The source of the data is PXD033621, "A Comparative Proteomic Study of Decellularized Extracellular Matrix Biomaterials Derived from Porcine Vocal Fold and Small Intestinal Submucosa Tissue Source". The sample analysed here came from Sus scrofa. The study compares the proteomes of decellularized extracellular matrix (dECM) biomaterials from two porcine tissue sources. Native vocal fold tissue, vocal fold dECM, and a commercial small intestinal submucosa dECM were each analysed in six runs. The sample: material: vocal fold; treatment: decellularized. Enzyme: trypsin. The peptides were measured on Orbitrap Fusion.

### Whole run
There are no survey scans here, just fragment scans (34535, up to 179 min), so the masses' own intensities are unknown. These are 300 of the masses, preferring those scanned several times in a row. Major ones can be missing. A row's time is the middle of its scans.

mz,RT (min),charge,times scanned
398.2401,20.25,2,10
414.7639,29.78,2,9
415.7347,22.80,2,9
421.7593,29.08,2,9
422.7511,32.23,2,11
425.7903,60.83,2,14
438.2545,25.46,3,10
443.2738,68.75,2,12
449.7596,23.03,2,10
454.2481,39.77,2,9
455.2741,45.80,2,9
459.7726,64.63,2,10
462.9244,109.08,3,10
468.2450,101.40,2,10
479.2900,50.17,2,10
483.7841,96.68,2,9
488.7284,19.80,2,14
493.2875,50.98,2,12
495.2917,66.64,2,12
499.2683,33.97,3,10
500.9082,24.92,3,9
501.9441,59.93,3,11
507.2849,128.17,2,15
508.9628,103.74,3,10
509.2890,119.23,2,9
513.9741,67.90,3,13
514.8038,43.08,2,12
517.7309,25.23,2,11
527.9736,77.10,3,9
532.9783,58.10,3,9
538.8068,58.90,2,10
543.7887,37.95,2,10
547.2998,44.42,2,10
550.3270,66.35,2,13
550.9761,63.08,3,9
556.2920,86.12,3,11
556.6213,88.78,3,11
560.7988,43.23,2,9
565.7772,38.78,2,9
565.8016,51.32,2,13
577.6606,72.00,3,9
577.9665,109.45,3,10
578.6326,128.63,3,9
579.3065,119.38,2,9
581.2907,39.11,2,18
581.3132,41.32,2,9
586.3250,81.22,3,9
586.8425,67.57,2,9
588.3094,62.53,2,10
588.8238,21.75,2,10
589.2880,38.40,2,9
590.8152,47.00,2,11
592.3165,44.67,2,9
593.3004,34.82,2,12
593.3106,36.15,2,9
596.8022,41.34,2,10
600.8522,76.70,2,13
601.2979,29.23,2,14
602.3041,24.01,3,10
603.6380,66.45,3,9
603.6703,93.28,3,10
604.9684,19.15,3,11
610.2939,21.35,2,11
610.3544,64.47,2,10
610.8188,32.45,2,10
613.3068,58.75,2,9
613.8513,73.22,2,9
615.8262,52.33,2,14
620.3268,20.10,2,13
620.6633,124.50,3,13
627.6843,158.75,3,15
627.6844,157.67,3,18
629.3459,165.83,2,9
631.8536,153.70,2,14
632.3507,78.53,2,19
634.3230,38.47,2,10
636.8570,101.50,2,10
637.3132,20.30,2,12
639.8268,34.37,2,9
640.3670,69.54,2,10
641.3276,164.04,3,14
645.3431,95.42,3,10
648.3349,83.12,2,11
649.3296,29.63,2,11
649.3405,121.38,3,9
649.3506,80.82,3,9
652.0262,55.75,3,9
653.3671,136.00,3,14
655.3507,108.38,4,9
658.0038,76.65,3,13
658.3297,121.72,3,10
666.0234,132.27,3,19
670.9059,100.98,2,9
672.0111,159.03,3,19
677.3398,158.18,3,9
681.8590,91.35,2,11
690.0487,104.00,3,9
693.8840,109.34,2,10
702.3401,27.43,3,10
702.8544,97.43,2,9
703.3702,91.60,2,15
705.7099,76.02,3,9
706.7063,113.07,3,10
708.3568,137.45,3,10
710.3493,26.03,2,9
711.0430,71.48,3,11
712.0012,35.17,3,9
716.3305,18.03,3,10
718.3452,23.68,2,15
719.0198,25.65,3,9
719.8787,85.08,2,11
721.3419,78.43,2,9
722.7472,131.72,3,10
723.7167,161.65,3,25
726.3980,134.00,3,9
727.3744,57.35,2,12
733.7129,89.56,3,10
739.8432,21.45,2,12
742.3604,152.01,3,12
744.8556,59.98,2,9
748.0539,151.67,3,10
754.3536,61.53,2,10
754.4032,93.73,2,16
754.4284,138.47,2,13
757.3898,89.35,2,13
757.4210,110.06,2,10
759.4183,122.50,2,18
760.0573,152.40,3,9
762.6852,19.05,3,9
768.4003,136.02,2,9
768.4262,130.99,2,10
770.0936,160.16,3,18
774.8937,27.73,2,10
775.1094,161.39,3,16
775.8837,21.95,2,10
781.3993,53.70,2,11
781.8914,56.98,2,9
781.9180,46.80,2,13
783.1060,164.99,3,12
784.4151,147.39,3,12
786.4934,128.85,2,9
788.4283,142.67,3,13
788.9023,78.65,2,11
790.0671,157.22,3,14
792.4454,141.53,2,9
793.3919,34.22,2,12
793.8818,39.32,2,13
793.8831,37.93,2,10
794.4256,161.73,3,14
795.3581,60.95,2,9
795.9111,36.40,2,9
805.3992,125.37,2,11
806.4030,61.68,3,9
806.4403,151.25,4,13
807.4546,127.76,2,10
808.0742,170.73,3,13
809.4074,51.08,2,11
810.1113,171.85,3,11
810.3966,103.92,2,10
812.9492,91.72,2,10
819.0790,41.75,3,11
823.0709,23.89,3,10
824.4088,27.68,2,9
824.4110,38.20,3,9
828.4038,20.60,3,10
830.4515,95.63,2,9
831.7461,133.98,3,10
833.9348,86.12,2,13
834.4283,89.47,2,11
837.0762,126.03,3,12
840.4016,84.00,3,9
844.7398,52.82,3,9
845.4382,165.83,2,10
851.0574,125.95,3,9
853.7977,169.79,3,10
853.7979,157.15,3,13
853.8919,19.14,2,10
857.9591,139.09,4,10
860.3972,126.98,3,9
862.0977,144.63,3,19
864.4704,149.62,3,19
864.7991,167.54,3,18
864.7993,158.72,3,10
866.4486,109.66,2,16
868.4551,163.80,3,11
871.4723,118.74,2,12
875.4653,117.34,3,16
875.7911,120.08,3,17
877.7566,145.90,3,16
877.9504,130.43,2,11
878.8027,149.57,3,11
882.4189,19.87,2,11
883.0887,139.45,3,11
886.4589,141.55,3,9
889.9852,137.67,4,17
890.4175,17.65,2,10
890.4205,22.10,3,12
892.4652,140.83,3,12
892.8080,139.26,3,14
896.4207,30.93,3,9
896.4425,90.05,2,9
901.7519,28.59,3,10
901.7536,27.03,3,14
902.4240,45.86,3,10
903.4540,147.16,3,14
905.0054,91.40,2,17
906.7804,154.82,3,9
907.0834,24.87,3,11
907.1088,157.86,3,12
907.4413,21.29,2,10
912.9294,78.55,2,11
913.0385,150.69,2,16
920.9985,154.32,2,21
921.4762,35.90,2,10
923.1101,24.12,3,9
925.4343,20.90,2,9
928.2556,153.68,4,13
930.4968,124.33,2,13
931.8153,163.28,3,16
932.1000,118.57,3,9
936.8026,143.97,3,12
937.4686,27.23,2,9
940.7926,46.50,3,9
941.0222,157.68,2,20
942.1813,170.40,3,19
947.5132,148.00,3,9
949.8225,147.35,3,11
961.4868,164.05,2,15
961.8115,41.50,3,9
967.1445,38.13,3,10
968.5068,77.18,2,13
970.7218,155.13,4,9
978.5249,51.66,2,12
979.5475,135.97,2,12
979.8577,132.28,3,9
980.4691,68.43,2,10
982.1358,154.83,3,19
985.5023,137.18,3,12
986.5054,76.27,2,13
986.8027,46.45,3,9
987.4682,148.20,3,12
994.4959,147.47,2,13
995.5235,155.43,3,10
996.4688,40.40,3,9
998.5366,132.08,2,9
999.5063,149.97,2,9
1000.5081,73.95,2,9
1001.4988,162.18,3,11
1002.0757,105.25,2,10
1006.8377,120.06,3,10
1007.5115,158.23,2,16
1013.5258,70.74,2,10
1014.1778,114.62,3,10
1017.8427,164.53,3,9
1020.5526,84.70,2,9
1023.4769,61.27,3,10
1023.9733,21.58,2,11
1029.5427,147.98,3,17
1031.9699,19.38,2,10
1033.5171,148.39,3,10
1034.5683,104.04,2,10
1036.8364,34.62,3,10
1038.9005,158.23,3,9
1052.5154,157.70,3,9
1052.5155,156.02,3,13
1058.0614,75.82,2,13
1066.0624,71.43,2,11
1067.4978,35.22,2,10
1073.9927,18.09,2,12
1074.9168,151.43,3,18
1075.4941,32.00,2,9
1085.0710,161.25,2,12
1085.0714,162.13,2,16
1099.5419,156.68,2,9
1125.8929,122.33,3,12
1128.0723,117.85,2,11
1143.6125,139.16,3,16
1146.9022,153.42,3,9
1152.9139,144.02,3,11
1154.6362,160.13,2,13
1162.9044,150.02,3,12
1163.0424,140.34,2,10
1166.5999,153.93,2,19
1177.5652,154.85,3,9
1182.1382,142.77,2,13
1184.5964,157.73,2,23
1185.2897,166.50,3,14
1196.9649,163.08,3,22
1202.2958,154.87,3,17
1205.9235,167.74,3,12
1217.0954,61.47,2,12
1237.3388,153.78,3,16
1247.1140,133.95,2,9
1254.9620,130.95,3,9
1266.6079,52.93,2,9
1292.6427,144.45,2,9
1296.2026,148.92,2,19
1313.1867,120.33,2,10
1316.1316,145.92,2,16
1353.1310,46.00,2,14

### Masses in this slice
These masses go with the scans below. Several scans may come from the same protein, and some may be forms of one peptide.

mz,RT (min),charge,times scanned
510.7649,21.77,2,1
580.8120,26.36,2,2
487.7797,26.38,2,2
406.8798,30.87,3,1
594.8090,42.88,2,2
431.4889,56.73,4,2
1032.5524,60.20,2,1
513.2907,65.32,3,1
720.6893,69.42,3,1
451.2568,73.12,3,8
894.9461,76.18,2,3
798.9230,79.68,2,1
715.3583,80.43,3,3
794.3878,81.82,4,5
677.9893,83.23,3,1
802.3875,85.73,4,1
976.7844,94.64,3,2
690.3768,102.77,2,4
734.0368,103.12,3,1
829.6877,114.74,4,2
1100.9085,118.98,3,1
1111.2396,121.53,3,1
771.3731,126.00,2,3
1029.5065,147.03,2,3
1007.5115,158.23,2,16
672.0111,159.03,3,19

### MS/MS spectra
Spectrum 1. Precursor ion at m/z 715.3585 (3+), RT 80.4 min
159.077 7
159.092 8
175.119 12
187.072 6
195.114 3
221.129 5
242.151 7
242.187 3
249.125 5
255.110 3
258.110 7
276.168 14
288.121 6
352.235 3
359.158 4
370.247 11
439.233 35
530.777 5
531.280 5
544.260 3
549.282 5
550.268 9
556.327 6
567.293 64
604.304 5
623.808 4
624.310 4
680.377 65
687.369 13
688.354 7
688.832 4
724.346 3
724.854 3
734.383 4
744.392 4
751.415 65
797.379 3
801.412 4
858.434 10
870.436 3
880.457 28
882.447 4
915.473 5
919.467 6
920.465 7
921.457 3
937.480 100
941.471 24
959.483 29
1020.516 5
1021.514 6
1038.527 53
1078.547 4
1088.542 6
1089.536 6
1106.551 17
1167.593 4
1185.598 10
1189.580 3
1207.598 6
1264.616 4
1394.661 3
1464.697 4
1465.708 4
Candidates: {"KLQWMGGGTFTGEALQYTR": "99%"}
Fragment assignments: 175.12 is y1; 276.17 is y2; 439.23 is y3; 567.29 is y4; 680.38 is y5; 751.42 is y6; 880.46 is y7; 937.48 is y8; 1038.53 is y9; 1185.60 is y10; 242.19 is b2; 370.25 is b3; 556.33 is b4; 687.37 is b5; 744.39 is b6; 801.41 is b7; 858.43 is b8; 959.48 is b9; 1106.55 is b10; 1207.60 is b11; 604.30 is b11^2+; 1264.62 is b12; 1464.70 is b14; 549.28 is y4-H2O; 550.27 is y4-NH3; 734.38 is y6-NH3; 919.47 is y8-H2O; 1020.52 is y9-H2O; 1167.59 is y10-H2O; 352.24 is b3-H2O; 941.47 is b9-H2O; 1088.54 is b10-H2O; 1189.58 is b11-H2O; 623.81 is b12-H2O^2+; 724.35 is b14-NH3^2+; 159.08 is GT internal; 187.07 is GE internal; 221.13 is TF-CO internal; 242.15 is LQ internal; 249.13 is TF internal; 258.11 is GEA internal; 288.12 is TGE internal; 359.16 is TGEA internal; 159.09 is imm. W; 624.31 is b12-H2O^2+ M+1; 724.85 is b14-NH3^2+ M+1; 920.47 is y8-H2O M+1; 1021.51 is y9-H2O M+1; 1089.54 is b10-H2O M+1; 1465.71 is b14 M+1

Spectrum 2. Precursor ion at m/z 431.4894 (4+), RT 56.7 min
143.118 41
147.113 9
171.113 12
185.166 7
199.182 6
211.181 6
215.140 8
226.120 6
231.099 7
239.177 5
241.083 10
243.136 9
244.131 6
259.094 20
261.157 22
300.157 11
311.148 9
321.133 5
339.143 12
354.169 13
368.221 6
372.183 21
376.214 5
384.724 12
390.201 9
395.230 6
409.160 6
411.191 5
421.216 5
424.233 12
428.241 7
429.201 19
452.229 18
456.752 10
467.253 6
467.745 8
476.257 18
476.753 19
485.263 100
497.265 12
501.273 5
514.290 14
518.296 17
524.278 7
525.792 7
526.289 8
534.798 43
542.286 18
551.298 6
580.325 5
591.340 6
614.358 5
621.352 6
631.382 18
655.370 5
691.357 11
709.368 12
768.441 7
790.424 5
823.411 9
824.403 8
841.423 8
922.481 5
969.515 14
Candidates: {"GLEELLVGGSHLKENK": "99%"}
Fragment assignments: 147.11 is y1; 261.16 is y2; 390.20 is y3; 518.30 is y4; 631.38 is y5; 768.44 is y6; 384.72 is y6^2+; 428.24 is y7^2+; 456.75 is y8^2+; 969.52 is y9; 485.26 is y9^2+; 534.80 is y10^2+; 591.34 is y11^2+; 171.11 is b2; 300.16 is b3; 429.20 is b4; 542.29 is b5; 655.37 is b6; 526.29 is b15^3+; 244.13 is y2-NH3; 501.27 is y4-NH3; 614.36 is y5-NH3; 376.21 is y6-NH3^2+; 476.26 is y9-H2O^2+; 476.75 is y9-NH3^2+; 525.79 is y10-H2O^2+; 411.19 is b4-H2O; 524.28 is b5-H2O; 143.12 is a2; 514.29 is a5; 215.14 is LE-CO internal; 231.10 is EE-CO internal; 241.08 is EE-H2O internal; 243.14 is LE internal; 259.09 is EE internal; 339.14 is GGSH internal

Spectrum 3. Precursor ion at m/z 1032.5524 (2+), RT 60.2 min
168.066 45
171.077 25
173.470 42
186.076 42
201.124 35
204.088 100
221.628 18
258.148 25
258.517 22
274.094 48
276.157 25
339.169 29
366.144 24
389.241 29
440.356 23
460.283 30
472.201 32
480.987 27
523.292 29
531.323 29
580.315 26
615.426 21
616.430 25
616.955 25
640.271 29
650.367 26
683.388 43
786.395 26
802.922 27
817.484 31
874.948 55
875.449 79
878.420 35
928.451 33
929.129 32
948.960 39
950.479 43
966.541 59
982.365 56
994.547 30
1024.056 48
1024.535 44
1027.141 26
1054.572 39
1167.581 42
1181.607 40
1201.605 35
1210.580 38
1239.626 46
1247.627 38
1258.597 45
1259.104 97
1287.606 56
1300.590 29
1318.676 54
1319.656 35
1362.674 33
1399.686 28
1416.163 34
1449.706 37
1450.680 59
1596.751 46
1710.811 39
Candidates: {"KLLLFSDGNSQGTTAAAIEK": "90%"}
Fragment assignments: 276.16 is y2; 389.24 is y3; 460.28 is y4; 531.32 is y5; 1247.63 is y13; 1362.67 is y14; 1449.71 is y15; 1596.75 is y16; 615.43 is b5; 817.48 is b7; 802.92 is b16^2+; 258.15 is y2-H2O; 1024.06 is parent-NH3^2+

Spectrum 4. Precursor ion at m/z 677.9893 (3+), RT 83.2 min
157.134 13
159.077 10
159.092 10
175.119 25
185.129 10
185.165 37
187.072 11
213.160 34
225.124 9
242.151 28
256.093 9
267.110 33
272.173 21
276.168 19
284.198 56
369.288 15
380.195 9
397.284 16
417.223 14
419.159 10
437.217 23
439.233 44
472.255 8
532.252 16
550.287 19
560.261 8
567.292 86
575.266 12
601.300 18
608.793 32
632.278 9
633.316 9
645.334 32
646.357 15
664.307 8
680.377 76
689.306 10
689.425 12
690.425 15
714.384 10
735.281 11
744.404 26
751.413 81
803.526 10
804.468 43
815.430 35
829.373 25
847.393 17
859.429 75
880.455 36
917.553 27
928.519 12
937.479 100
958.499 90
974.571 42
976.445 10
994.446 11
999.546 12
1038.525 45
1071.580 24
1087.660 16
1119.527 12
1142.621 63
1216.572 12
Compared with scan 1, this peptide measures about 112.11 Da lighter. Recurring here: scan 1's y2, y3, y4, y5, y6, y7, y8 and y9. Moved by the same mass: scan 1's b5 to 575.27 (b4 here), b6 to 632.28 (b5 here), b7 to 689.31 (b6 here), b9 to 847.39 (b8 here), b10 to 994.45 (b9 here).
Candidates: {"LQWM[Oxidation]GGGTFTGEALQYTR": "99%"}
Fragment assignments: 175.12 is y1; 276.17 is y2; 439.23 is y3; 567.29 is y4; 680.38 is y5; 751.41 is y6; 880.46 is y7; 937.48 is y8; 1038.53 is y9; 242.15 is b2; 575.27 is b4; 632.28 is b5; 689.31 is b6; 847.39 is b8; 994.45 is b9; 225.12 is b2-NH3; 829.37 is b8-H2O; 976.45 is b9-H2O; 159.09 is imm. W
Probable co-eluting peptide: LVAIVDVIDQNR/2 at m/z 677.89, with 213.16 is b2; 284.20 is b3; 397.28 is b4; 417.22 is y3; 532.25 is y4; 645.33 is y5; 744.40 is y6; 859.43 is y7; 958.50 is y8; 1071.58 is y9; 1142.62 is y10

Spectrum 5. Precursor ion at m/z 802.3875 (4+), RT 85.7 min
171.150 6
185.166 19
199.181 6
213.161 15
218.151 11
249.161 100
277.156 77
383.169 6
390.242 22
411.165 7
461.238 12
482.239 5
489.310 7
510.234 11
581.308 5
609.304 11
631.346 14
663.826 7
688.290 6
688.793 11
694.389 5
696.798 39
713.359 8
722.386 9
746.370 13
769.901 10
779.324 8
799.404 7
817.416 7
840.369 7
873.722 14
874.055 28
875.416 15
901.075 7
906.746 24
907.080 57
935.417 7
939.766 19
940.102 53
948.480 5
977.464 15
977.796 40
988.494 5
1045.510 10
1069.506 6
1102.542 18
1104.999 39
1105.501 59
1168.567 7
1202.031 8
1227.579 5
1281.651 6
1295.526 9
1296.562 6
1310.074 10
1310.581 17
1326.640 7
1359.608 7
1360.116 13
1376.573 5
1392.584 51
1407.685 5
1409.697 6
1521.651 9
Candidates: {"YLIVVTDGHP[Oxidation]LEGYKEP[Oxidation]C[Carboxymethyl]GGLEDAVNEAK": "30%"}
Fragment assignments: 218.15 is y2; 461.24 is y4; 631.35 is y6; 746.37 is y7; 875.42 is y8; 988.49 is y9; 1045.51 is y10; 1102.54 is y11; 1376.57 is y13; 688.79 is y13^2+; 1105.00 is y20^2+; 1202.03 is y22^2+; 1310.07 is y24^2+; 873.72 is y24^3+; 1359.61 is y25^2+; 906.75 is y25^3+; 939.77 is y26^3+; 977.46 is y27^3+; 277.16 is b2; 390.24 is b3; 489.31 is b4; 249.16 is a2; 1069.51 is parent^3+; 185.17 is IV-CO internal; 213.16 is IV internal; 411.17 is TDGH internal; 874.06 is y24^3+ M+1; 907.08 is y25^3+ M+1; 940.10 is y26^3+ M+1; 977.80 is y27^3+ M+1; 1105.50 is y20^2+ M+1; 1310.58 is y24^2+ M+1; 1360.12 is y25^2+ M+1

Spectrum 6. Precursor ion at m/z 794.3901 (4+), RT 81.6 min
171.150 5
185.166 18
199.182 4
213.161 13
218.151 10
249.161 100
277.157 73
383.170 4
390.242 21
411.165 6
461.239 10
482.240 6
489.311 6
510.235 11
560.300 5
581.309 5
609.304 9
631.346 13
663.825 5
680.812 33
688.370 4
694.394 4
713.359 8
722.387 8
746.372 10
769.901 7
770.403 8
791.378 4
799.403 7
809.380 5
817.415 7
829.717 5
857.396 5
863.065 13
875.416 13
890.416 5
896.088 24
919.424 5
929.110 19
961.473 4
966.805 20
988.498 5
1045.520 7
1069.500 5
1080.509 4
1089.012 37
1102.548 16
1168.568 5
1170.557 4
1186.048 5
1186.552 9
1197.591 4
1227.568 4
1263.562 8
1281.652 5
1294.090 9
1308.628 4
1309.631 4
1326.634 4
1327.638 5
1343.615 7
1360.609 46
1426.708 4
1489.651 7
Candidates: {"YLIVVTDGHPLEGYKEPC[Carboxymethyl]GGLEDAVNEAK": "99%"}
Fragment assignments: 218.15 is y2; 461.24 is y4; 560.30 is y5; 631.35 is y6; 746.37 is y7; 875.42 is y8; 988.50 is y9; 1045.52 is y10; 1102.55 is y11; 1263.56 is y12; 1360.61 is y13; 680.81 is y13^2+; 1489.65 is y14; 809.38 is y15^2+; 919.42 is y17^2+; 1089.01 is y20^2+; 1186.05 is y22^2+; 1294.09 is y24^2+; 863.07 is y24^3+; 1343.62 is y25^2+; 896.09 is y25^3+; 929.11 is y26^3+; 966.81 is y27^3+; 277.16 is b2; 390.24 is b3; 489.31 is b4; 857.40 is y8-H2O; 1080.51 is y20-NH3^2+; 770.40 is b14-H2O^2+; 249.16 is a2; 185.17 is IV-CO internal; 213.16 is IV internal; 411.17 is TDGH internal; 688.37 is PLEGYK internal; 1186.55 is y22^2+ M+1

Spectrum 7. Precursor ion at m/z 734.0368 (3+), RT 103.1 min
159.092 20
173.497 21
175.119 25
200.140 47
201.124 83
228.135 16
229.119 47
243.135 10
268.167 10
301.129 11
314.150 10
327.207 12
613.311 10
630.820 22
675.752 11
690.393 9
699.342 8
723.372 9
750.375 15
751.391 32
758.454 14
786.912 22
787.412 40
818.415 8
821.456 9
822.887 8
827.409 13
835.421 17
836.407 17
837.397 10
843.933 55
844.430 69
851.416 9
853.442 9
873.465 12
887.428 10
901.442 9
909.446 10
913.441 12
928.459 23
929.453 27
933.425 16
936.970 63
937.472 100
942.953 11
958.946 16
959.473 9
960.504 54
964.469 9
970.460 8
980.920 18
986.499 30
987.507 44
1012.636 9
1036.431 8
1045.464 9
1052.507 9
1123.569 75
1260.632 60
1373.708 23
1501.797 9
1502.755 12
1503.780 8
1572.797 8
Candidates: {"N[Deamidated]LVWNAGALHYSDEVEIIR": "70%", "NLVWN[Deamidated]AGALHYSDEVEIIR": "20%"}
Too few site-determining ions to place the modification firmly.
Fragment assignments, assuming the first: 175.12 is y1; 758.45 is y6; 873.47 is y7; 960.50 is y8; 1123.57 is y9; 1260.63 is y10; 630.82 is y10^2+; 1373.71 is y11; 751.39 is y13^2+; 1572.80 is y14; 786.91 is y14^2+; 843.93 is y15^2+; 936.97 is y16^2+; 986.50 is y17^2+; 229.12 is b2; 699.34 is b6; 827.41 is b8; 835.42 is y15-NH3^2+; 928.46 is y16-NH3^2+; 201.12 is a2; 243.14 is EI internal; 301.13 is WN internal; 314.15 is NAGA internal; 159.09 is imm. W; 787.41 is y14^2+ M+1; 844.43 is y15^2+ M+1; 937.47 is y16^2+ M+1

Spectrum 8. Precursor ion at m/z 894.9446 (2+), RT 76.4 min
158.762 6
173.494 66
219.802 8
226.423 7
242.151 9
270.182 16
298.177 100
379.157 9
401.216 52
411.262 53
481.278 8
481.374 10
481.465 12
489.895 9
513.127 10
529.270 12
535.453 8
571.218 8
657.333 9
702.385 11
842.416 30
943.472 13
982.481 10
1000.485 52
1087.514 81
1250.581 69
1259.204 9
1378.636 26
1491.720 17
Candidates: {"[Formyl]-VAVLQYSGTGQQQPER": "90%"}
Fragment assignments: 401.22 is y3; 529.27 is y4; 657.33 is y5; 842.42 is y7; 943.47 is y8; 1000.49 is y9; 1087.51 is y10; 1250.58 is y11; 1378.64 is y12; 1491.72 is y13; 298.18 is b3; 411.26 is b4; 702.39 is b6; 982.48 is y9-H2O; 270.18 is a3; 242.15 is LQ internal

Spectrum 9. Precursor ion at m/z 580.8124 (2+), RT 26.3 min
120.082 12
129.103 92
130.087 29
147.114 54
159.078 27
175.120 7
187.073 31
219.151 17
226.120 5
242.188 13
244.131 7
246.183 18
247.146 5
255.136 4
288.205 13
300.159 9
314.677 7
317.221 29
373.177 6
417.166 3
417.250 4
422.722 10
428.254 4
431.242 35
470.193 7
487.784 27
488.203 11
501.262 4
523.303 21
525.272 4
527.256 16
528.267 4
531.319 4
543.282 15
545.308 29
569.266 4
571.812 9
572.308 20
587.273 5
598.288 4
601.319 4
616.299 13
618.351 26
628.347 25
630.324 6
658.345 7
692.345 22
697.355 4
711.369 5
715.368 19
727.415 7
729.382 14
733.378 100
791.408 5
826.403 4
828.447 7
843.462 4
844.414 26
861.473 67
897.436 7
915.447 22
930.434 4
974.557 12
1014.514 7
Candidates: {"DALKDSVDAVK": "99%"}
Fragment assignments: 147.11 is y1; 246.18 is y2; 317.22 is y3; 531.32 is y5; 618.35 is y6; 733.38 is y7; 861.47 is y8; 431.24 is y8^2+; 974.56 is y9; 487.78 is y9^2+; 523.30 is y10^2+; 187.07 is b2; 300.16 is b3; 428.25 is b4; 543.28 is b5; 729.38 is b7; 844.41 is b8; 915.45 is b9; 1014.51 is b10; 129.10 is y1-H2O; 130.09 is y1-NH3; 601.32 is y6-NH3; 715.37 is y7-H2O; 843.46 is y8-H2O; 525.27 is b5-H2O; 711.37 is b7-H2O; 826.40 is b8-H2O; 897.44 is b9-H2O; 159.08 is a2; 571.81 is parent-H2O^2+; 572.31 is parent-NH3^2+; 242.19 is LK internal; 244.13 is KD internal; 373.18 is SVDA internal; 417.17 is DSVD internal

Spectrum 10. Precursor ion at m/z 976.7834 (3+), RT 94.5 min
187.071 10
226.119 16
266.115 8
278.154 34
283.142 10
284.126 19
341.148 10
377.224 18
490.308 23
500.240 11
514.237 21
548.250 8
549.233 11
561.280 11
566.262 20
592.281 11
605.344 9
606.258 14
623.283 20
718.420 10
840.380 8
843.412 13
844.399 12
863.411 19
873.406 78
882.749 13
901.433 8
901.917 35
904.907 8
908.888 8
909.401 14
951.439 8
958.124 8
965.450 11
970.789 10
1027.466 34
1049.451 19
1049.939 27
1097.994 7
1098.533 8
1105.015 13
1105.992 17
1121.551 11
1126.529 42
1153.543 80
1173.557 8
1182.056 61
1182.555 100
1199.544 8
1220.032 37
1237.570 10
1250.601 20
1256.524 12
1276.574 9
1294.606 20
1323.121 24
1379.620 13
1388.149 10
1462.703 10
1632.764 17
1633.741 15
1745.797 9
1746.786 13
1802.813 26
Candidates: {"GPEGPQGPP[Oxidation]GHVGP[Oxidation]P[Oxidation]GPDEC[Carboxymethyl]EILDIVMK": "70%"}
Fragment assignments: 278.15 is y2; 377.22 is y3; 490.31 is y4; 718.42 is y6; 561.28 is y9^2+; 1250.60 is y10; 1462.70 is y12; 1632.76 is y14; 1745.80 is y15; 873.41 is y15^2+; 1802.81 is y16; 901.92 is y16^2+; 1105.02 is y20^2+; 1153.54 is y21^2+; 1182.06 is y22^2+; 1294.61 is y24^2+; 1323.12 is y25^2+; 284.13 is b3; 341.15 is b4; 566.26 is b6; 623.28 is b7; 1027.47 is b11; 514.24 is b11^2+; 1126.53 is b12; 592.28 is b13^2+; 1220.03 is b24^2+; 1276.57 is b25^2+; 1237.57 is y23-NH3^2+; 266.12 is b3-H2O; 548.25 is b6-H2O; 549.23 is b6-NH3; 606.26 is b7-NH3; 1098.53 is a12; 970.79 is parent-H2O^3+; 187.07 is EG internal; 226.12 is PQ internal; 283.14 is GPQ internal; 1182.56 is y22^2+ M+1; 1746.79 is y15 M+1

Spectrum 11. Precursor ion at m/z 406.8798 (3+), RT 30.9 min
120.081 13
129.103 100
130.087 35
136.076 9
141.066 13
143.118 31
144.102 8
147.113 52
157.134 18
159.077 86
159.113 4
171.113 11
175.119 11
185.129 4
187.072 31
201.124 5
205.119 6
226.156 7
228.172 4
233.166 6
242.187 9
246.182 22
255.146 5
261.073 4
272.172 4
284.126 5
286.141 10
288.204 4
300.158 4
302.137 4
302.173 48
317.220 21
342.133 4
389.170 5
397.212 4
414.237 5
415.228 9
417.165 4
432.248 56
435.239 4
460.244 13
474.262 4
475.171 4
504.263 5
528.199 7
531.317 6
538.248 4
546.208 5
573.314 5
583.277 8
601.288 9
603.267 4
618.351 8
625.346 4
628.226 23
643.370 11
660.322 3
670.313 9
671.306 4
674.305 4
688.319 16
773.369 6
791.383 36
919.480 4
Candidates: unknown

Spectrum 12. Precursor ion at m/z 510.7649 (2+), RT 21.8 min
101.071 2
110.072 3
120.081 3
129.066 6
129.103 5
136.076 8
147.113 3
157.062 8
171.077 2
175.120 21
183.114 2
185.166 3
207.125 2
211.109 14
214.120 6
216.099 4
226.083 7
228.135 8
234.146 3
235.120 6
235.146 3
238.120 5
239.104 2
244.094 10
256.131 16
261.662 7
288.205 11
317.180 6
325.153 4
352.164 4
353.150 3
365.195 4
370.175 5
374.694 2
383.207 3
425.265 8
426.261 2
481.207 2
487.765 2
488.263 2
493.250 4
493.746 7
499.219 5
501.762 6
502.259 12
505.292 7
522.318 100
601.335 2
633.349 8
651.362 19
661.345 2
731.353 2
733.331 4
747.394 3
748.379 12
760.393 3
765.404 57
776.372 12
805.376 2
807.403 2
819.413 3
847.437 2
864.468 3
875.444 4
Candidates: {"[Formyl]-QVNEPHIR": "80%"}
Fragment assignments: 175.12 is y1; 288.21 is y2; 425.27 is y3; 522.32 is y4; 261.66 is y4^2+; 651.36 is y5; 765.40 is y6; 383.21 is y6^2+; 864.47 is y7; 157.06 is b1; 256.13 is b2; 370.18 is b3; 499.22 is b4; 733.33 is b6; 505.29 is y4-NH3; 633.35 is y5-H2O; 317.18 is y5-H2O^2+; 747.39 is y6-H2O; 748.38 is y6-NH3; 374.69 is y6-NH3^2+; 238.12 is b2-H2O; 239.10 is b2-NH3; 352.16 is b3-H2O; 353.15 is b3-NH3; 481.21 is b4-H2O; 129.07 is a1; 228.14 is a2; 501.76 is parent-H2O^2+; 502.26 is parent-NH3^2+; 207.13 is PH-CO internal; 214.12 is VN internal; 216.10 is NE-CO internal; 226.08 is NE-H2O internal; 235.12 is PH internal; 244.09 is NE internal; 101.07 is imm. Q; 110.07 is imm. H

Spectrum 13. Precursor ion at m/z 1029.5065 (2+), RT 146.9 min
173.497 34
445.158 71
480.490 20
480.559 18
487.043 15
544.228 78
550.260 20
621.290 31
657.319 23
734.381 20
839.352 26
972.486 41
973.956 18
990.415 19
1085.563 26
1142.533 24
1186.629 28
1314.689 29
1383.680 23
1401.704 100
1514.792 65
Candidates: no confident match

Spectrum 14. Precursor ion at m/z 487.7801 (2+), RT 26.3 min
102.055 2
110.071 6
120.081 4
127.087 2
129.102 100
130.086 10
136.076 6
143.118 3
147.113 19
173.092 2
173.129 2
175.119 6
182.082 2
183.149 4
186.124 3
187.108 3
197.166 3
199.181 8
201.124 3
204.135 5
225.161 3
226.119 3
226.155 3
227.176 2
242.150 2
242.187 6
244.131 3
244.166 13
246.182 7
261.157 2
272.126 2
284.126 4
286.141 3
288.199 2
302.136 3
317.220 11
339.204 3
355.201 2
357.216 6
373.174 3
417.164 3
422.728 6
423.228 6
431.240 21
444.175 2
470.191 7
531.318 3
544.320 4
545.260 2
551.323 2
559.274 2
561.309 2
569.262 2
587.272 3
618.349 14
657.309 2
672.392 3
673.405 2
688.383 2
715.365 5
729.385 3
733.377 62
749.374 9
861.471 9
Compared with scan 9, this peptide measures about 186.06 Da lighter. The peaks in common include that scan's y1, y2, y3, y5, y6, y7, y8 and y8^2+. Moved by the same mass: scan 9's b4 to 242.19 (b2 here), b5 to 357.22 (b3 here), b9 to 729.39 (b7 here).
Candidates: {"LKDSVDAVK": "99%"}
Fragment assignments: 147.11 is y1; 246.18 is y2; 317.22 is y3; 531.32 is y5; 618.35 is y6; 733.38 is y7; 861.47 is y8; 431.24 is y8^2+; 242.19 is b2; 357.22 is b3; 729.39 is b7; 129.10 is y1-H2O; 130.09 is y1-NH3; 715.37 is y7-H2O; 422.73 is y8-NH3^2+; 225.16 is b2-NH3; 339.20 is b3-H2O; 187.11 is SV internal; 244.13 is KD internal; 284.13 is DSV-H2O internal; 286.14 is VDA internal; 302.14 is DSV internal; 373.17 is SVDA internal; 417.16 is DSVD internal; 423.23 is y8-NH3^2+ M+1

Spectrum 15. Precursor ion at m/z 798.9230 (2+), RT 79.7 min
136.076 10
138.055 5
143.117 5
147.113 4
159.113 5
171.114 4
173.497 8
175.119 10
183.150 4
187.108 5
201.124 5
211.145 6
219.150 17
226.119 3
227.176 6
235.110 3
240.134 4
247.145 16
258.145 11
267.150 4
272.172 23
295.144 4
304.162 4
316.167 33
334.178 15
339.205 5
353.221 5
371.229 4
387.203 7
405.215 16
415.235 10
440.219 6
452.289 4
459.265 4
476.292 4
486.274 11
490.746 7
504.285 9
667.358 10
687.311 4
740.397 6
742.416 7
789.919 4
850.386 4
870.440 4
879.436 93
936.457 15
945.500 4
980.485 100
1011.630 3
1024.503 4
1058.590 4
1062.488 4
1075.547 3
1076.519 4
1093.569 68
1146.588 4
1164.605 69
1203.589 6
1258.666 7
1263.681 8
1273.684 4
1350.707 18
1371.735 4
Candidates: {"VFSVAITPDH[Oxidation]LEPR": "65%", "VFSVAITP[Oxidation]DHLEPR": "5%"}
Too few site-determining ions to place the modification firmly.
Fragment assignments, assuming the first: 175.12 is y1; 272.17 is y2; 667.36 is y5; 879.44 is y7; 440.22 is y7^2+; 980.49 is y8; 490.75 is y8^2+; 1093.57 is y9; 1164.61 is y10; 1263.68 is y11; 1350.71 is y12; 247.15 is b2; 334.18 is b3; 504.29 is b5; 1146.59 is y10-H2O; 316.17 is b3-H2O; 415.24 is b4-H2O; 486.27 is b5-H2O; 219.15 is a2; 476.29 is a5; 789.92 is parent-H2O^2+; 143.12 is VA-CO internal; 159.11 is SV-CO internal; 171.11 is VA internal; 187.11 is SV internal; 235.11 is FS internal; 240.13 is SVA-H2O internal; 258.15 is SVA internal; 371.23 is SVAI internal; 405.22 is FSVA internal

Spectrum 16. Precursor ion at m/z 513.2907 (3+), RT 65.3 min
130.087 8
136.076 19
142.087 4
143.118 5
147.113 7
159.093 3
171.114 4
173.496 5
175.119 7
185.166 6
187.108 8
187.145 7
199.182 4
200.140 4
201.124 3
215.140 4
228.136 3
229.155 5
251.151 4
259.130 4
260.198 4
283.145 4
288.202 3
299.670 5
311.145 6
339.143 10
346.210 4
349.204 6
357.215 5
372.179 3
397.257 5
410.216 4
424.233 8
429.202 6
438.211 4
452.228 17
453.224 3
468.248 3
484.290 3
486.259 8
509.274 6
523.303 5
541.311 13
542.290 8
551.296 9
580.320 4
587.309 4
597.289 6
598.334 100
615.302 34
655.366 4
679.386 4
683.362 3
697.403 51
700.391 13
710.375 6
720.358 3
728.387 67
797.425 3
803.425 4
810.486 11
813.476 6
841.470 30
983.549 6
Candidates: {"K[Carboxymethyl]GLEELLVGGSHLK": "75%"}
Fragment assignments: 147.11 is y1; 260.20 is y2; 397.26 is y3; 484.29 is y4; 541.31 is y5; 598.33 is y6; 299.67 is y6^2+; 697.40 is y7; 349.20 is y7^2+; 810.49 is y8; 357.22 is b3; 486.26 is b4; 615.30 is b5; 728.39 is b6; 841.47 is b7; 130.09 is y1-NH3; 523.30 is y5-H2O; 580.32 is y6-H2O; 679.39 is y7-H2O; 468.25 is b4-H2O; 597.29 is b5-H2O; 710.38 is b6-H2O; 587.31 is a5; 700.39 is a6; 813.48 is a7; 143.12 is GL-CO internal; 171.11 is GL internal; 251.15 is HL internal; 339.14 is GGSH internal; 372.18 is LEE internal; 429.20 is GLEE internal

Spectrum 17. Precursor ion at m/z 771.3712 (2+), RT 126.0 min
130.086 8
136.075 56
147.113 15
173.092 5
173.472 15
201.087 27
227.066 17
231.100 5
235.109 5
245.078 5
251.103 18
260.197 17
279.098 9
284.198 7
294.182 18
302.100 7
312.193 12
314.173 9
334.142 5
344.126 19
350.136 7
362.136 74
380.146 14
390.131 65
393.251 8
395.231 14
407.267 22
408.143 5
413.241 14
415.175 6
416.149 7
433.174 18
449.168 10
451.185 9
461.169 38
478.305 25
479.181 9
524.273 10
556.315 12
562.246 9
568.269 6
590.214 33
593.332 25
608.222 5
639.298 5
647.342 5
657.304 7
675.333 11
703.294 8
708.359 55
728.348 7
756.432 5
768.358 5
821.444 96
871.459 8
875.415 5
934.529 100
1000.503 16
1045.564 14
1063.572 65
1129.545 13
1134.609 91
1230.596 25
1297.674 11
Candidates: {"EN[Deamidated]YAELLDDAFLK": "95%"}
Fragment assignments: 147.11 is y1; 260.20 is y2; 407.27 is y3; 478.31 is y4; 593.33 is y5; 708.36 is y6; 821.44 is y7; 934.53 is y8; 1063.57 is y9; 1134.61 is y10; 1297.67 is y11; 245.08 is b2; 408.14 is b3; 479.18 is b4; 608.22 is b5; 130.09 is y1-NH3; 1045.56 is y9-H2O; 227.07 is b2-H2O; 390.13 is b3-H2O; 461.17 is b4-H2O; 590.21 is b5-H2O; 703.29 is b6-H2O; 380.15 is a3; 451.19 is a4; 173.09 is AE-CO internal; 201.09 is AE internal; 235.11 is YA internal; 251.10 is N[Deamidated]Y-CO internal; 279.10 is N[Deamidated]Y internal; 302.10 is DDA internal; 314.17 is AEL internal; 334.14 is DAF internal; 350.14 is N[Deamidated]YA internal; 449.17 is DDAF internal; 136.08 is imm. Y

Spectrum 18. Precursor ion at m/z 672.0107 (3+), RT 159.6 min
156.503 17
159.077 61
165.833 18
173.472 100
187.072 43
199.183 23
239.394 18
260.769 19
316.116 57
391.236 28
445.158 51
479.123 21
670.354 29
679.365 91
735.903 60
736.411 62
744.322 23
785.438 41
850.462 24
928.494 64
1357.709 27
Candidates: {"DAEEVISQTIHTIADMIK": "90%"}
Fragment assignments: 391.24 is y3; 928.49 is y8; 1357.71 is y12; 679.37 is y12^2+; 735.90 is y13^2+; 785.44 is y14^2+; 187.07 is b2; 316.12 is b3; 445.16 is b4; 670.35 is y12-H2O^2+; 159.08 is a2; 736.41 is y13^2+ M+1

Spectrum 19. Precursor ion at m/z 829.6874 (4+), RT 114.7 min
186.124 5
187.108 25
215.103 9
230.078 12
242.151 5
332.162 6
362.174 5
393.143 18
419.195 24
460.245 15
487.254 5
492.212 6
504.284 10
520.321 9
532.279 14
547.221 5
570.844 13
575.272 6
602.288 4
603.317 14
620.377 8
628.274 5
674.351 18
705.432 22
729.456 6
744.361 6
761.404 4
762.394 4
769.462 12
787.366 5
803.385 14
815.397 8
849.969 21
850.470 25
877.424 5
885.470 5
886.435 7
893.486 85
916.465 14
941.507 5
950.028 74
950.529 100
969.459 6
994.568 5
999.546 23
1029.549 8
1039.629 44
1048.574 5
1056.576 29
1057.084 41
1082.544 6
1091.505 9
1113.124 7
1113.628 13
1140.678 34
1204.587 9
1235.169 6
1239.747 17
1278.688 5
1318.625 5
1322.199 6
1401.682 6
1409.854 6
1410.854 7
Candidates: {"DVFGLAASSDQLNVISC[Carboxymethyl]QGLVTPGRP[Oxidation]GISLVK": "65%"}
Fragment assignments: 729.46 is y7; 1039.63 is y10; 520.32 is y10^2+; 1140.68 is y11; 570.84 is y11^2+; 1239.75 is y12; 620.38 is y12^2+; 1409.85 is y14; 705.43 is y14^2+; 769.46 is y15^2+; 849.97 is y16^2+; 893.49 is y17^2+; 950.03 is y18^2+; 1056.58 is y20^2+; 1113.12 is y21^2+; 215.10 is b2; 362.17 is b3; 419.20 is b4; 532.28 is b5; 603.32 is b6; 674.35 is b7; 1091.51 is b11; 1204.59 is b12; 1318.63 is b13; 941.51 is y18-NH3^2+; 187.11 is a2; 504.28 is a5; 242.15 is QL internal; 850.47 is y16^2+ M+1; 950.53 is y18^2+ M+1; 1057.08 is y20^2+ M+1; 1113.63 is y21^2+ M+1; 1410.85 is y14 M+1

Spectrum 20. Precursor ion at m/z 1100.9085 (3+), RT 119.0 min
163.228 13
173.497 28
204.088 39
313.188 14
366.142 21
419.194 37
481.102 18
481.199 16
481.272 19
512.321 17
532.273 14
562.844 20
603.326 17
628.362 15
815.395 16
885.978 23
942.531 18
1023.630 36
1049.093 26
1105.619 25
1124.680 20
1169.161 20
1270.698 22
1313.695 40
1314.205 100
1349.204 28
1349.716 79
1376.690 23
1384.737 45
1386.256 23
Candidates: {"DVFGLAASSDQLNVISC[Carboxymethyl]Q[Deamidated]GLVTPGRPGISLVK": "75%", "DVFGLAASSDQLN[Deamidated]VISC[Carboxymethyl]QGLVTPGRPGISLVK": "5%"}
Too few site-determining ions to place the modification firmly.
Fragment assignments, assuming the first: 1023.63 is y10; 512.32 is y10^2+; 1124.68 is y11; 562.84 is y11^2+; 885.98 is y17^2+; 942.53 is y18^2+; 1049.09 is y20^2+; 1105.62 is y21^2+; 1314.21 is y25^2+; 1349.72 is y26^2+; 419.19 is b4; 532.27 is b5; 313.19 is GLAA internal

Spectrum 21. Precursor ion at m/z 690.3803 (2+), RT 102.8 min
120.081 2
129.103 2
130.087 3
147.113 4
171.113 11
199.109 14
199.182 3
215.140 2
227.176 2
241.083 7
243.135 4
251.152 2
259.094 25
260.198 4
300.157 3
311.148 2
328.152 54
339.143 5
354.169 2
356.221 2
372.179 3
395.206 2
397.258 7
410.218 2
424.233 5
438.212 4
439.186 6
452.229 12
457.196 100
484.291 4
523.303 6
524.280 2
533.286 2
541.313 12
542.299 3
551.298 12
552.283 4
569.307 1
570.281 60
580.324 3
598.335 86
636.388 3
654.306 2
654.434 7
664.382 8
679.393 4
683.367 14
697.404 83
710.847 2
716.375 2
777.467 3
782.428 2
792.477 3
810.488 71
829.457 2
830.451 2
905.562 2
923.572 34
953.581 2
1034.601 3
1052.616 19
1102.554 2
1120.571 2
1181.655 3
Candidates: {"[Formyl]-GLEELLVGGSHLK": "90%"}
Fragment assignments: 147.11 is y1; 260.20 is y2; 397.26 is y3; 484.29 is y4; 541.31 is y5; 598.34 is y6; 697.40 is y7; 810.49 is y8; 923.57 is y9; 1052.62 is y10; 1181.66 is y11; 199.11 is b2; 328.15 is b3; 457.20 is b4; 570.28 is b5; 683.37 is b6; 782.43 is b7; 1120.57 is b11; 129.10 is y1-H2O; 130.09 is y1-NH3; 523.30 is y5-H2O; 524.28 is y5-NH3; 580.32 is y6-H2O; 679.39 is y7-H2O; 792.48 is y8-H2O; 905.56 is y9-H2O; 1034.60 is y10-H2O; 439.19 is b4-H2O; 1102.55 is b11-H2O; 171.11 is a2; 300.16 is a3; 199.18 is LL-CO internal; 215.14 is LE-CO internal; 227.18 is LL internal; 241.08 is EE-H2O internal; 243.14 is LE internal; 251.15 is HL internal; 259.09 is EE internal; 339.14 is GGSH internal; 354.17 is LEE-H2O internal; 356.22 is ELL internal; 372.18 is LEE internal; 395.21 is GSHL internal

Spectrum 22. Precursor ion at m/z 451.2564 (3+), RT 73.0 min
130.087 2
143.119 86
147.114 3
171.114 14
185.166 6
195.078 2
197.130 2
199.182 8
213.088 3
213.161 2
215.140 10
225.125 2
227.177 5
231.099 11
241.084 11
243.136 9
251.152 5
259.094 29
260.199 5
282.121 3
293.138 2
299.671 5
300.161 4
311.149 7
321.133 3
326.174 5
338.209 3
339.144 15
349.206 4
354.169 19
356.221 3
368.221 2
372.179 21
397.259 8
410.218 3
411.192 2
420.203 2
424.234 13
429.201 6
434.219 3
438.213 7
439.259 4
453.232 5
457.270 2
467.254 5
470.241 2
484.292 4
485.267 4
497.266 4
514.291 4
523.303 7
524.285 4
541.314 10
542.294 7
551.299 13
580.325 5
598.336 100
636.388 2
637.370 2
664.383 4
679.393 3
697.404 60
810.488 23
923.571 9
Compared with scan 21, the neutral mass is about 28.00 Da lighter. Shared peaks include that scan's y2, y3, y4, y5, y6, y7, y8 and y9. Shifted by that mass: scan 21's b2 to 171.11, b3 to 300.16, b4 to 429.20.
Candidates: {"GLEELLVGGSHLK": "99%"}
Fragment assignments: 147.11 is y1; 260.20 is y2; 397.26 is y3; 484.29 is y4; 541.31 is y5; 598.34 is y6; 299.67 is y6^2+; 697.40 is y7; 349.21 is y7^2+; 810.49 is y8; 923.57 is y9; 171.11 is b2; 300.16 is b3; 429.20 is b4; 130.09 is y1-NH3; 523.30 is y5-H2O; 524.29 is y5-NH3; 580.33 is y6-H2O; 679.39 is y7-H2O; 411.19 is b4-H2O; 143.12 is a2; 185.17 is LV-CO internal; 199.18 is LL-CO internal; 213.16 is LV internal; 215.14 is LE-CO internal; 225.13 is LE-H2O internal; 227.18 is LL internal; 231.10 is EE-CO internal; 241.08 is EE-H2O internal; 243.14 is LE internal; 251.15 is HL internal; 259.09 is EE internal; 282.12 is GSH internal; 338.21 is ELL-H2O internal; 339.14 is GGSH internal; 354.17 is LEE-H2O internal; 356.22 is ELL internal; 372.18 is LEE internal; 485.27 is LEEL internal

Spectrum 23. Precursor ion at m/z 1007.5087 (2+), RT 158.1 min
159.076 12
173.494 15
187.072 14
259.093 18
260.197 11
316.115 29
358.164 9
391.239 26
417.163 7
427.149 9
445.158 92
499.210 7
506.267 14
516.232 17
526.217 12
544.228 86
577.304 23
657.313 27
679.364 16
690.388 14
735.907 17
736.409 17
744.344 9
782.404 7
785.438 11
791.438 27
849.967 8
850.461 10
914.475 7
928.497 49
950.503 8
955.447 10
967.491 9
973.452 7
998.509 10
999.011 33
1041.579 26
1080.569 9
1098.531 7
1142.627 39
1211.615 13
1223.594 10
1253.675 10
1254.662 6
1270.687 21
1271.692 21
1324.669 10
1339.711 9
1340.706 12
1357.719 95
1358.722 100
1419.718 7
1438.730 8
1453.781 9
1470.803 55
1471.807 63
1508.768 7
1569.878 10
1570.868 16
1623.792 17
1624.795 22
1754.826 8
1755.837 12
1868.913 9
Same neutral mass as scan 18, at another charge. Recurring here: scan 18's b3, b4, y3, y8, y12, y12^2+, y13^2+ and y14^2+.
Candidates: {"DAEEVISQTIHTIADMIK": "99%"}
Fragment assignments: 260.20 is y2; 391.24 is y3; 506.27 is y4; 577.30 is y5; 690.39 is y6; 791.44 is y7; 928.50 is y8; 1041.58 is y9; 1142.63 is y10; 1270.69 is y11; 1357.72 is y12; 679.36 is y12^2+; 1470.80 is y13; 735.91 is y13^2+; 1569.88 is y14; 785.44 is y14^2+; 849.97 is y15^2+; 914.48 is y16^2+; 187.07 is b2; 316.12 is b3; 445.16 is b4; 544.23 is b5; 657.31 is b6; 744.34 is b7; 973.45 is b9; 1223.59 is b11; 1508.77 is b14; 1623.79 is b15; 1754.83 is b16; 1339.71 is y12-H2O; 1453.78 is y13-NH3; 427.15 is b4-H2O; 526.22 is b5-H2O; 955.45 is b9-H2O; 1419.72 is b13-H2O; 159.08 is a2; 417.16 is a4; 516.23 is a5; 998.51 is parent-H2O^2+; 999.01 is parent-NH3^2+; 259.09 is EE internal; 358.16 is EEV internal; 736.41 is y13^2+ M+1; 850.46 is y15^2+ M+1; 1271.69 is y11 M+1; 1340.71 is y12-H2O M+1; 1358.72 is y12 M+1; 1471.81 is y13 M+1; 1570.87 is y14 M+1; 1624.80 is b15 M+1; 1755.84 is b16 M+1

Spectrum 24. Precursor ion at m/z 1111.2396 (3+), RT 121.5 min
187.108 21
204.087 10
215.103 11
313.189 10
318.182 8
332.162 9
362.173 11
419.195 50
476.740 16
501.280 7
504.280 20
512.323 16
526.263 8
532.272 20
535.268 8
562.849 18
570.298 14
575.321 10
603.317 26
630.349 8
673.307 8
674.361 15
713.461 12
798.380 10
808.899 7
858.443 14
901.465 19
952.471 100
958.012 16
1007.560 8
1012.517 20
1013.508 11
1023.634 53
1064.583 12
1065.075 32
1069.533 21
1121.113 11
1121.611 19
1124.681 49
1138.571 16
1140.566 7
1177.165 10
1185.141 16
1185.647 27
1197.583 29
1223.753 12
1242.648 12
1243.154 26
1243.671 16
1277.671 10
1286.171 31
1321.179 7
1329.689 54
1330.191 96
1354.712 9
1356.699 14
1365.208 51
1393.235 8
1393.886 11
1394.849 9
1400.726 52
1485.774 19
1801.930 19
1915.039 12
Candidates: {"DVFGLAASSDQLNVISC[Carboxymethyl]QGLVTP[Oxidation]GRP[Oxidation]GISLVK": "30%"}
Fragment assignments: 1801.93 is y17; 901.47 is y17^2+; 1915.04 is y18; 958.01 is y18^2+; 1007.56 is y19^2+; 1064.58 is y20^2+; 1121.11 is y21^2+; 1185.14 is y22^2+; 1242.65 is y23^2+; 1286.17 is y24^2+; 1329.69 is y25^2+; 1365.21 is y26^2+; 1400.73 is y27^2+; 1485.77 is y29^2+; 215.10 is b2; 362.17 is b3; 419.20 is b4; 532.27 is b5; 603.32 is b6; 674.36 is b7; 1277.67 is y24-NH3^2+; 1321.18 is y25-NH3^2+; 1356.70 is y26-NH3^2+; 187.11 is a2; 504.28 is a5; 575.32 is a6; 318.18 is FGL internal; 1121.61 is y21^2+ M+1; 1185.65 is y22^2+ M+1; 1243.15 is y23^2+ M+1; 1330.19 is y25^2+ M+1

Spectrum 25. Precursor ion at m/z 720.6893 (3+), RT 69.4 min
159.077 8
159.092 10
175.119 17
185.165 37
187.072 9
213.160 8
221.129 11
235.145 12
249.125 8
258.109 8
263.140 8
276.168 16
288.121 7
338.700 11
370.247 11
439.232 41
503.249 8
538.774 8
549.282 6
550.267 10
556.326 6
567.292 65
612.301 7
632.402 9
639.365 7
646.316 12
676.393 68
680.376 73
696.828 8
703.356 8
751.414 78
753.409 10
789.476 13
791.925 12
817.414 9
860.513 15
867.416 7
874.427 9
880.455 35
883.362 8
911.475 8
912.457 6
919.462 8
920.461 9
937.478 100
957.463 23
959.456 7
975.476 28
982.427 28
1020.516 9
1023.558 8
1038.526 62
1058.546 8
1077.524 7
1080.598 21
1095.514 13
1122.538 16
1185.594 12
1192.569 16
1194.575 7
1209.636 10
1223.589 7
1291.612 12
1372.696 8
Against scan 1, the neutral mass is about 15.99 Da heavier. Shared peaks include scan 1's y3, y4, y5, y6, y7, y8, y9 and y10. Shifted by that mass: scan 1's b7 to 817.41, b8 to 874.43, b9 to 975.48, b10 to 1122.54, b11 to 1223.59.
Candidates: {"KLQWM[Oxidation]GGGTFTGEALQYTR": "99%"}
Fragment assignments: 175.12 is y1; 276.17 is y2; 439.23 is y3; 567.29 is y4; 680.38 is y5; 751.41 is y6; 880.46 is y7; 937.48 is y8; 1038.53 is y9; 1185.59 is y10; 370.25 is b3; 556.33 is b4; 817.41 is b7; 874.43 is b8; 975.48 is b9; 1122.54 is b10; 1223.59 is b11; 612.30 is b11^2+; 549.28 is y4-H2O; 550.27 is y4-NH3; 919.46 is y8-H2O; 1020.52 is y9-H2O; 639.37 is b5-CH4SO; 753.41 is b7-CH4SO; 911.48 is b9-CH4SO; 957.46 is b9-H2O; 1058.55 is b10-CH4SO; 159.08 is GT internal; 187.07 is GE internal; 221.13 is TF-CO internal; 249.13 is TF internal; 258.11 is GEA internal; 288.12 is TGE internal; 159.09 is imm. W

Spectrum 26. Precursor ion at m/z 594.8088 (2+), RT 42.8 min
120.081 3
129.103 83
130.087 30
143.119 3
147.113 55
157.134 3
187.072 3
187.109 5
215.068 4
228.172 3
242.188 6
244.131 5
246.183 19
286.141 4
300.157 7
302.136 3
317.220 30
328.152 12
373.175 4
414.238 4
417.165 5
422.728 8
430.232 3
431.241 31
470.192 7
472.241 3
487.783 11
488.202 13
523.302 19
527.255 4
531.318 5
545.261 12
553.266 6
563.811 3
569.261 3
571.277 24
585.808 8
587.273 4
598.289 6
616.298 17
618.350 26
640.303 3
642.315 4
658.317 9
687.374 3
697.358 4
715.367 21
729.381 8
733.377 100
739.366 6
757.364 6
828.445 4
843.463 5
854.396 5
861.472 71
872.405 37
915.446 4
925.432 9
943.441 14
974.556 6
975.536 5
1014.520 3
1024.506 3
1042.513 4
Relative to scan 9, this peptide measures about 27.99 Da heavier. Shared peaks include that scan's y5, y6, y7, y8, y8^2+, y9, y9^2+ and y10^2+. Shifted by that mass: scan 9's b2 to 215.07, b3 to 328.15, b5 to 571.28, b8 to 872.41, b9 to 943.44.
Candidates: {"[Formyl]-DALKDSVDAVK": "90%"}
Fragment assignments: 147.11 is y1; 246.18 is y2; 317.22 is y3; 531.32 is y5; 618.35 is y6; 733.38 is y7; 861.47 is y8; 431.24 is y8^2+; 974.56 is y9; 487.78 is y9^2+; 523.30 is y10^2+; 215.07 is b2; 328.15 is b3; 571.28 is b5; 286.14 is b5^2+; 872.41 is b8; 943.44 is b9; 1042.51 is b10; 129.10 is y1-H2O; 130.09 is y1-NH3; 228.17 is y2-H2O; 414.24 is y4-H2O; 715.37 is y7-H2O; 843.46 is y8-H2O; 422.73 is y8-NH3^2+; 553.27 is b5-H2O; 640.30 is b6-H2O; 739.37 is b7-H2O; 854.40 is b8-H2O; 925.43 is b9-H2O; 1024.51 is b10-H2O; 187.07 is a2; 300.16 is a3; 915.45 is a9; 1014.52 is a10; 585.81 is parent-H2O^2+; 187.11 is SV internal; 242.19 is LK internal; 244.13 is KD internal; 302.14 is DSV internal; 373.18 is SVDA internal; 417.17 is DSVD internal; 430.23 is KDSV internal

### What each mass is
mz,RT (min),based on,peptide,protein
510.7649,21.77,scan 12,[Formyl]-QVNEPHIR (uncertain),"Collagen alpha-1(VI) chain (A0A480QX91), if the peptide is right"
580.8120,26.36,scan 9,DALKDSVDAVK,Collagen alpha-1(VI) chain (A0A480QX91)
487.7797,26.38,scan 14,LKDSVDAVK,Collagen alpha-1(VI) chain (A0A480QX91)
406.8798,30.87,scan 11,unassigned,-
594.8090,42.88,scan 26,[Formyl]-DALKDSVDAVK,Collagen alpha-1(VI) chain (A0A480QX91)
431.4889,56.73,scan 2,GLEELLVGGSHLKENK,Collagen alpha-1(VI) chain (A0A480QX91)
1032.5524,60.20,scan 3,KLLLFSDGNSQGTTAAAIEK,Collagen alpha-1(VI) chain (A0A480QX91)
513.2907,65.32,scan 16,K[Carboxymethyl]GLEELLVGGSHLK (uncertain),"Collagen alpha-1(VI) chain (A0A480QX91), if the peptide is right"
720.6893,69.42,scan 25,KLQWM[Oxidation]GGGTFTGEALQYTR,Collagen alpha-1(VI) chain (A0A480QX91)
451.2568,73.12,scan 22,GLEELLVGGSHLK,Collagen alpha-1(VI) chain (A0A480QX91)
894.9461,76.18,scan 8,[Formyl]-VAVLQYSGTGQQQPER,Collagen alpha-1(VI) chain (A0A480QX91)
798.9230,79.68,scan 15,VFSVAITPDH[Oxidation]LEPR (uncertain),"Collagen alpha-1(VI) chain (A0A480QX91), if the peptide is right"
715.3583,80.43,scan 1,KLQWMGGGTFTGEALQYTR,Collagen alpha-1(VI) chain (A0A480QX91)
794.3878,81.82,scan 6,YLIVVTDGHPLEGYKEPC[Carboxymethyl]GGLEDAVNEAK,Collagen alpha-1(VI) chain (A0A480QX91)
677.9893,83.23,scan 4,LQWM[Oxidation]GGGTFTGEALQYTR,Collagen alpha-1(VI) chain (A0A480QX91)
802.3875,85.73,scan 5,YLIVVTDGHP[Oxidation]LEGYKEP[Oxidation]C[Carboxymethyl]GGLEDAVNEAK (only a guess),"Collagen alpha-1(VI) chain (A0A480QX91), if the peptide is right"
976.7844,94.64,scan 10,GPEGPQGPP[Oxidation]GHVGP[Oxidation]P[Oxidation]GPDEC[Carboxymethyl]EILDIVMK (uncertain),"Collagen alpha-1(VI) chain (A0A480QX91), if the peptide is right"
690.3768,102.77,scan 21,[Formyl]-GLEELLVGGSHLK,Collagen alpha-1(VI) chain (A0A480QX91)
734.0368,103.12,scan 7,N[Deamidated]LVWNAGALHYSDEVEIIR (site uncertain),Collagen alpha-1(VI) chain (A0A480QX91)
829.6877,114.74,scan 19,DVFGLAASSDQLNVISC[Carboxymethyl]QGLVTPGRP[Oxidation]GISLVK (uncertain),"Collagen alpha-1(VI) chain (A0A480QX91), if the peptide is right"
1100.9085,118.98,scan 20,DVFGLAASSDQLNVISC[Carboxymethyl]Q[Deamidated]GLVTPGRPGISLVK (uncertain),"Collagen alpha-1(VI) chain (A0A480QX91), if the peptide is right"
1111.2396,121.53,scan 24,DVFGLAASSDQLNVISC[Carboxymethyl]QGLVTP[Oxidation]GRP[Oxidation]GISLVK (only a guess),"Collagen alpha-1(VI) chain (A0A480QX91), if the peptide is right"
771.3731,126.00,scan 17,EN[Deamidated]YAELLDDAFLK,Collagen alpha-1(VI) chain (A0A480QX91)
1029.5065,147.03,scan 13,unassigned,-
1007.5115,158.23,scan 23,DAEEVISQTIHTIADMIK,Collagen alpha-1(VI) chain (A0A480QX91)
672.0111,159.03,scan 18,DAEEVISQTIHTIADMIK,Collagen alpha-1(VI) chain (A0A480QX91)

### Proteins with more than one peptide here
- Scans 1, 2, 3, 4, 6, 7, 8, 9, 14, 17, 18, 21, 22, 23, 25 and 26: 12 peptides of Collagen alpha-1(VI) chain (A0A480QX91). These scans cover residues 83-101, 111-121, 136-180, 223-240, 815-833, 912-924, 994-1009 and 1059-1078 of its 1149 residues. Scans 5, 10, 12, 15, 16, 19, 20 and 24 may belong here too.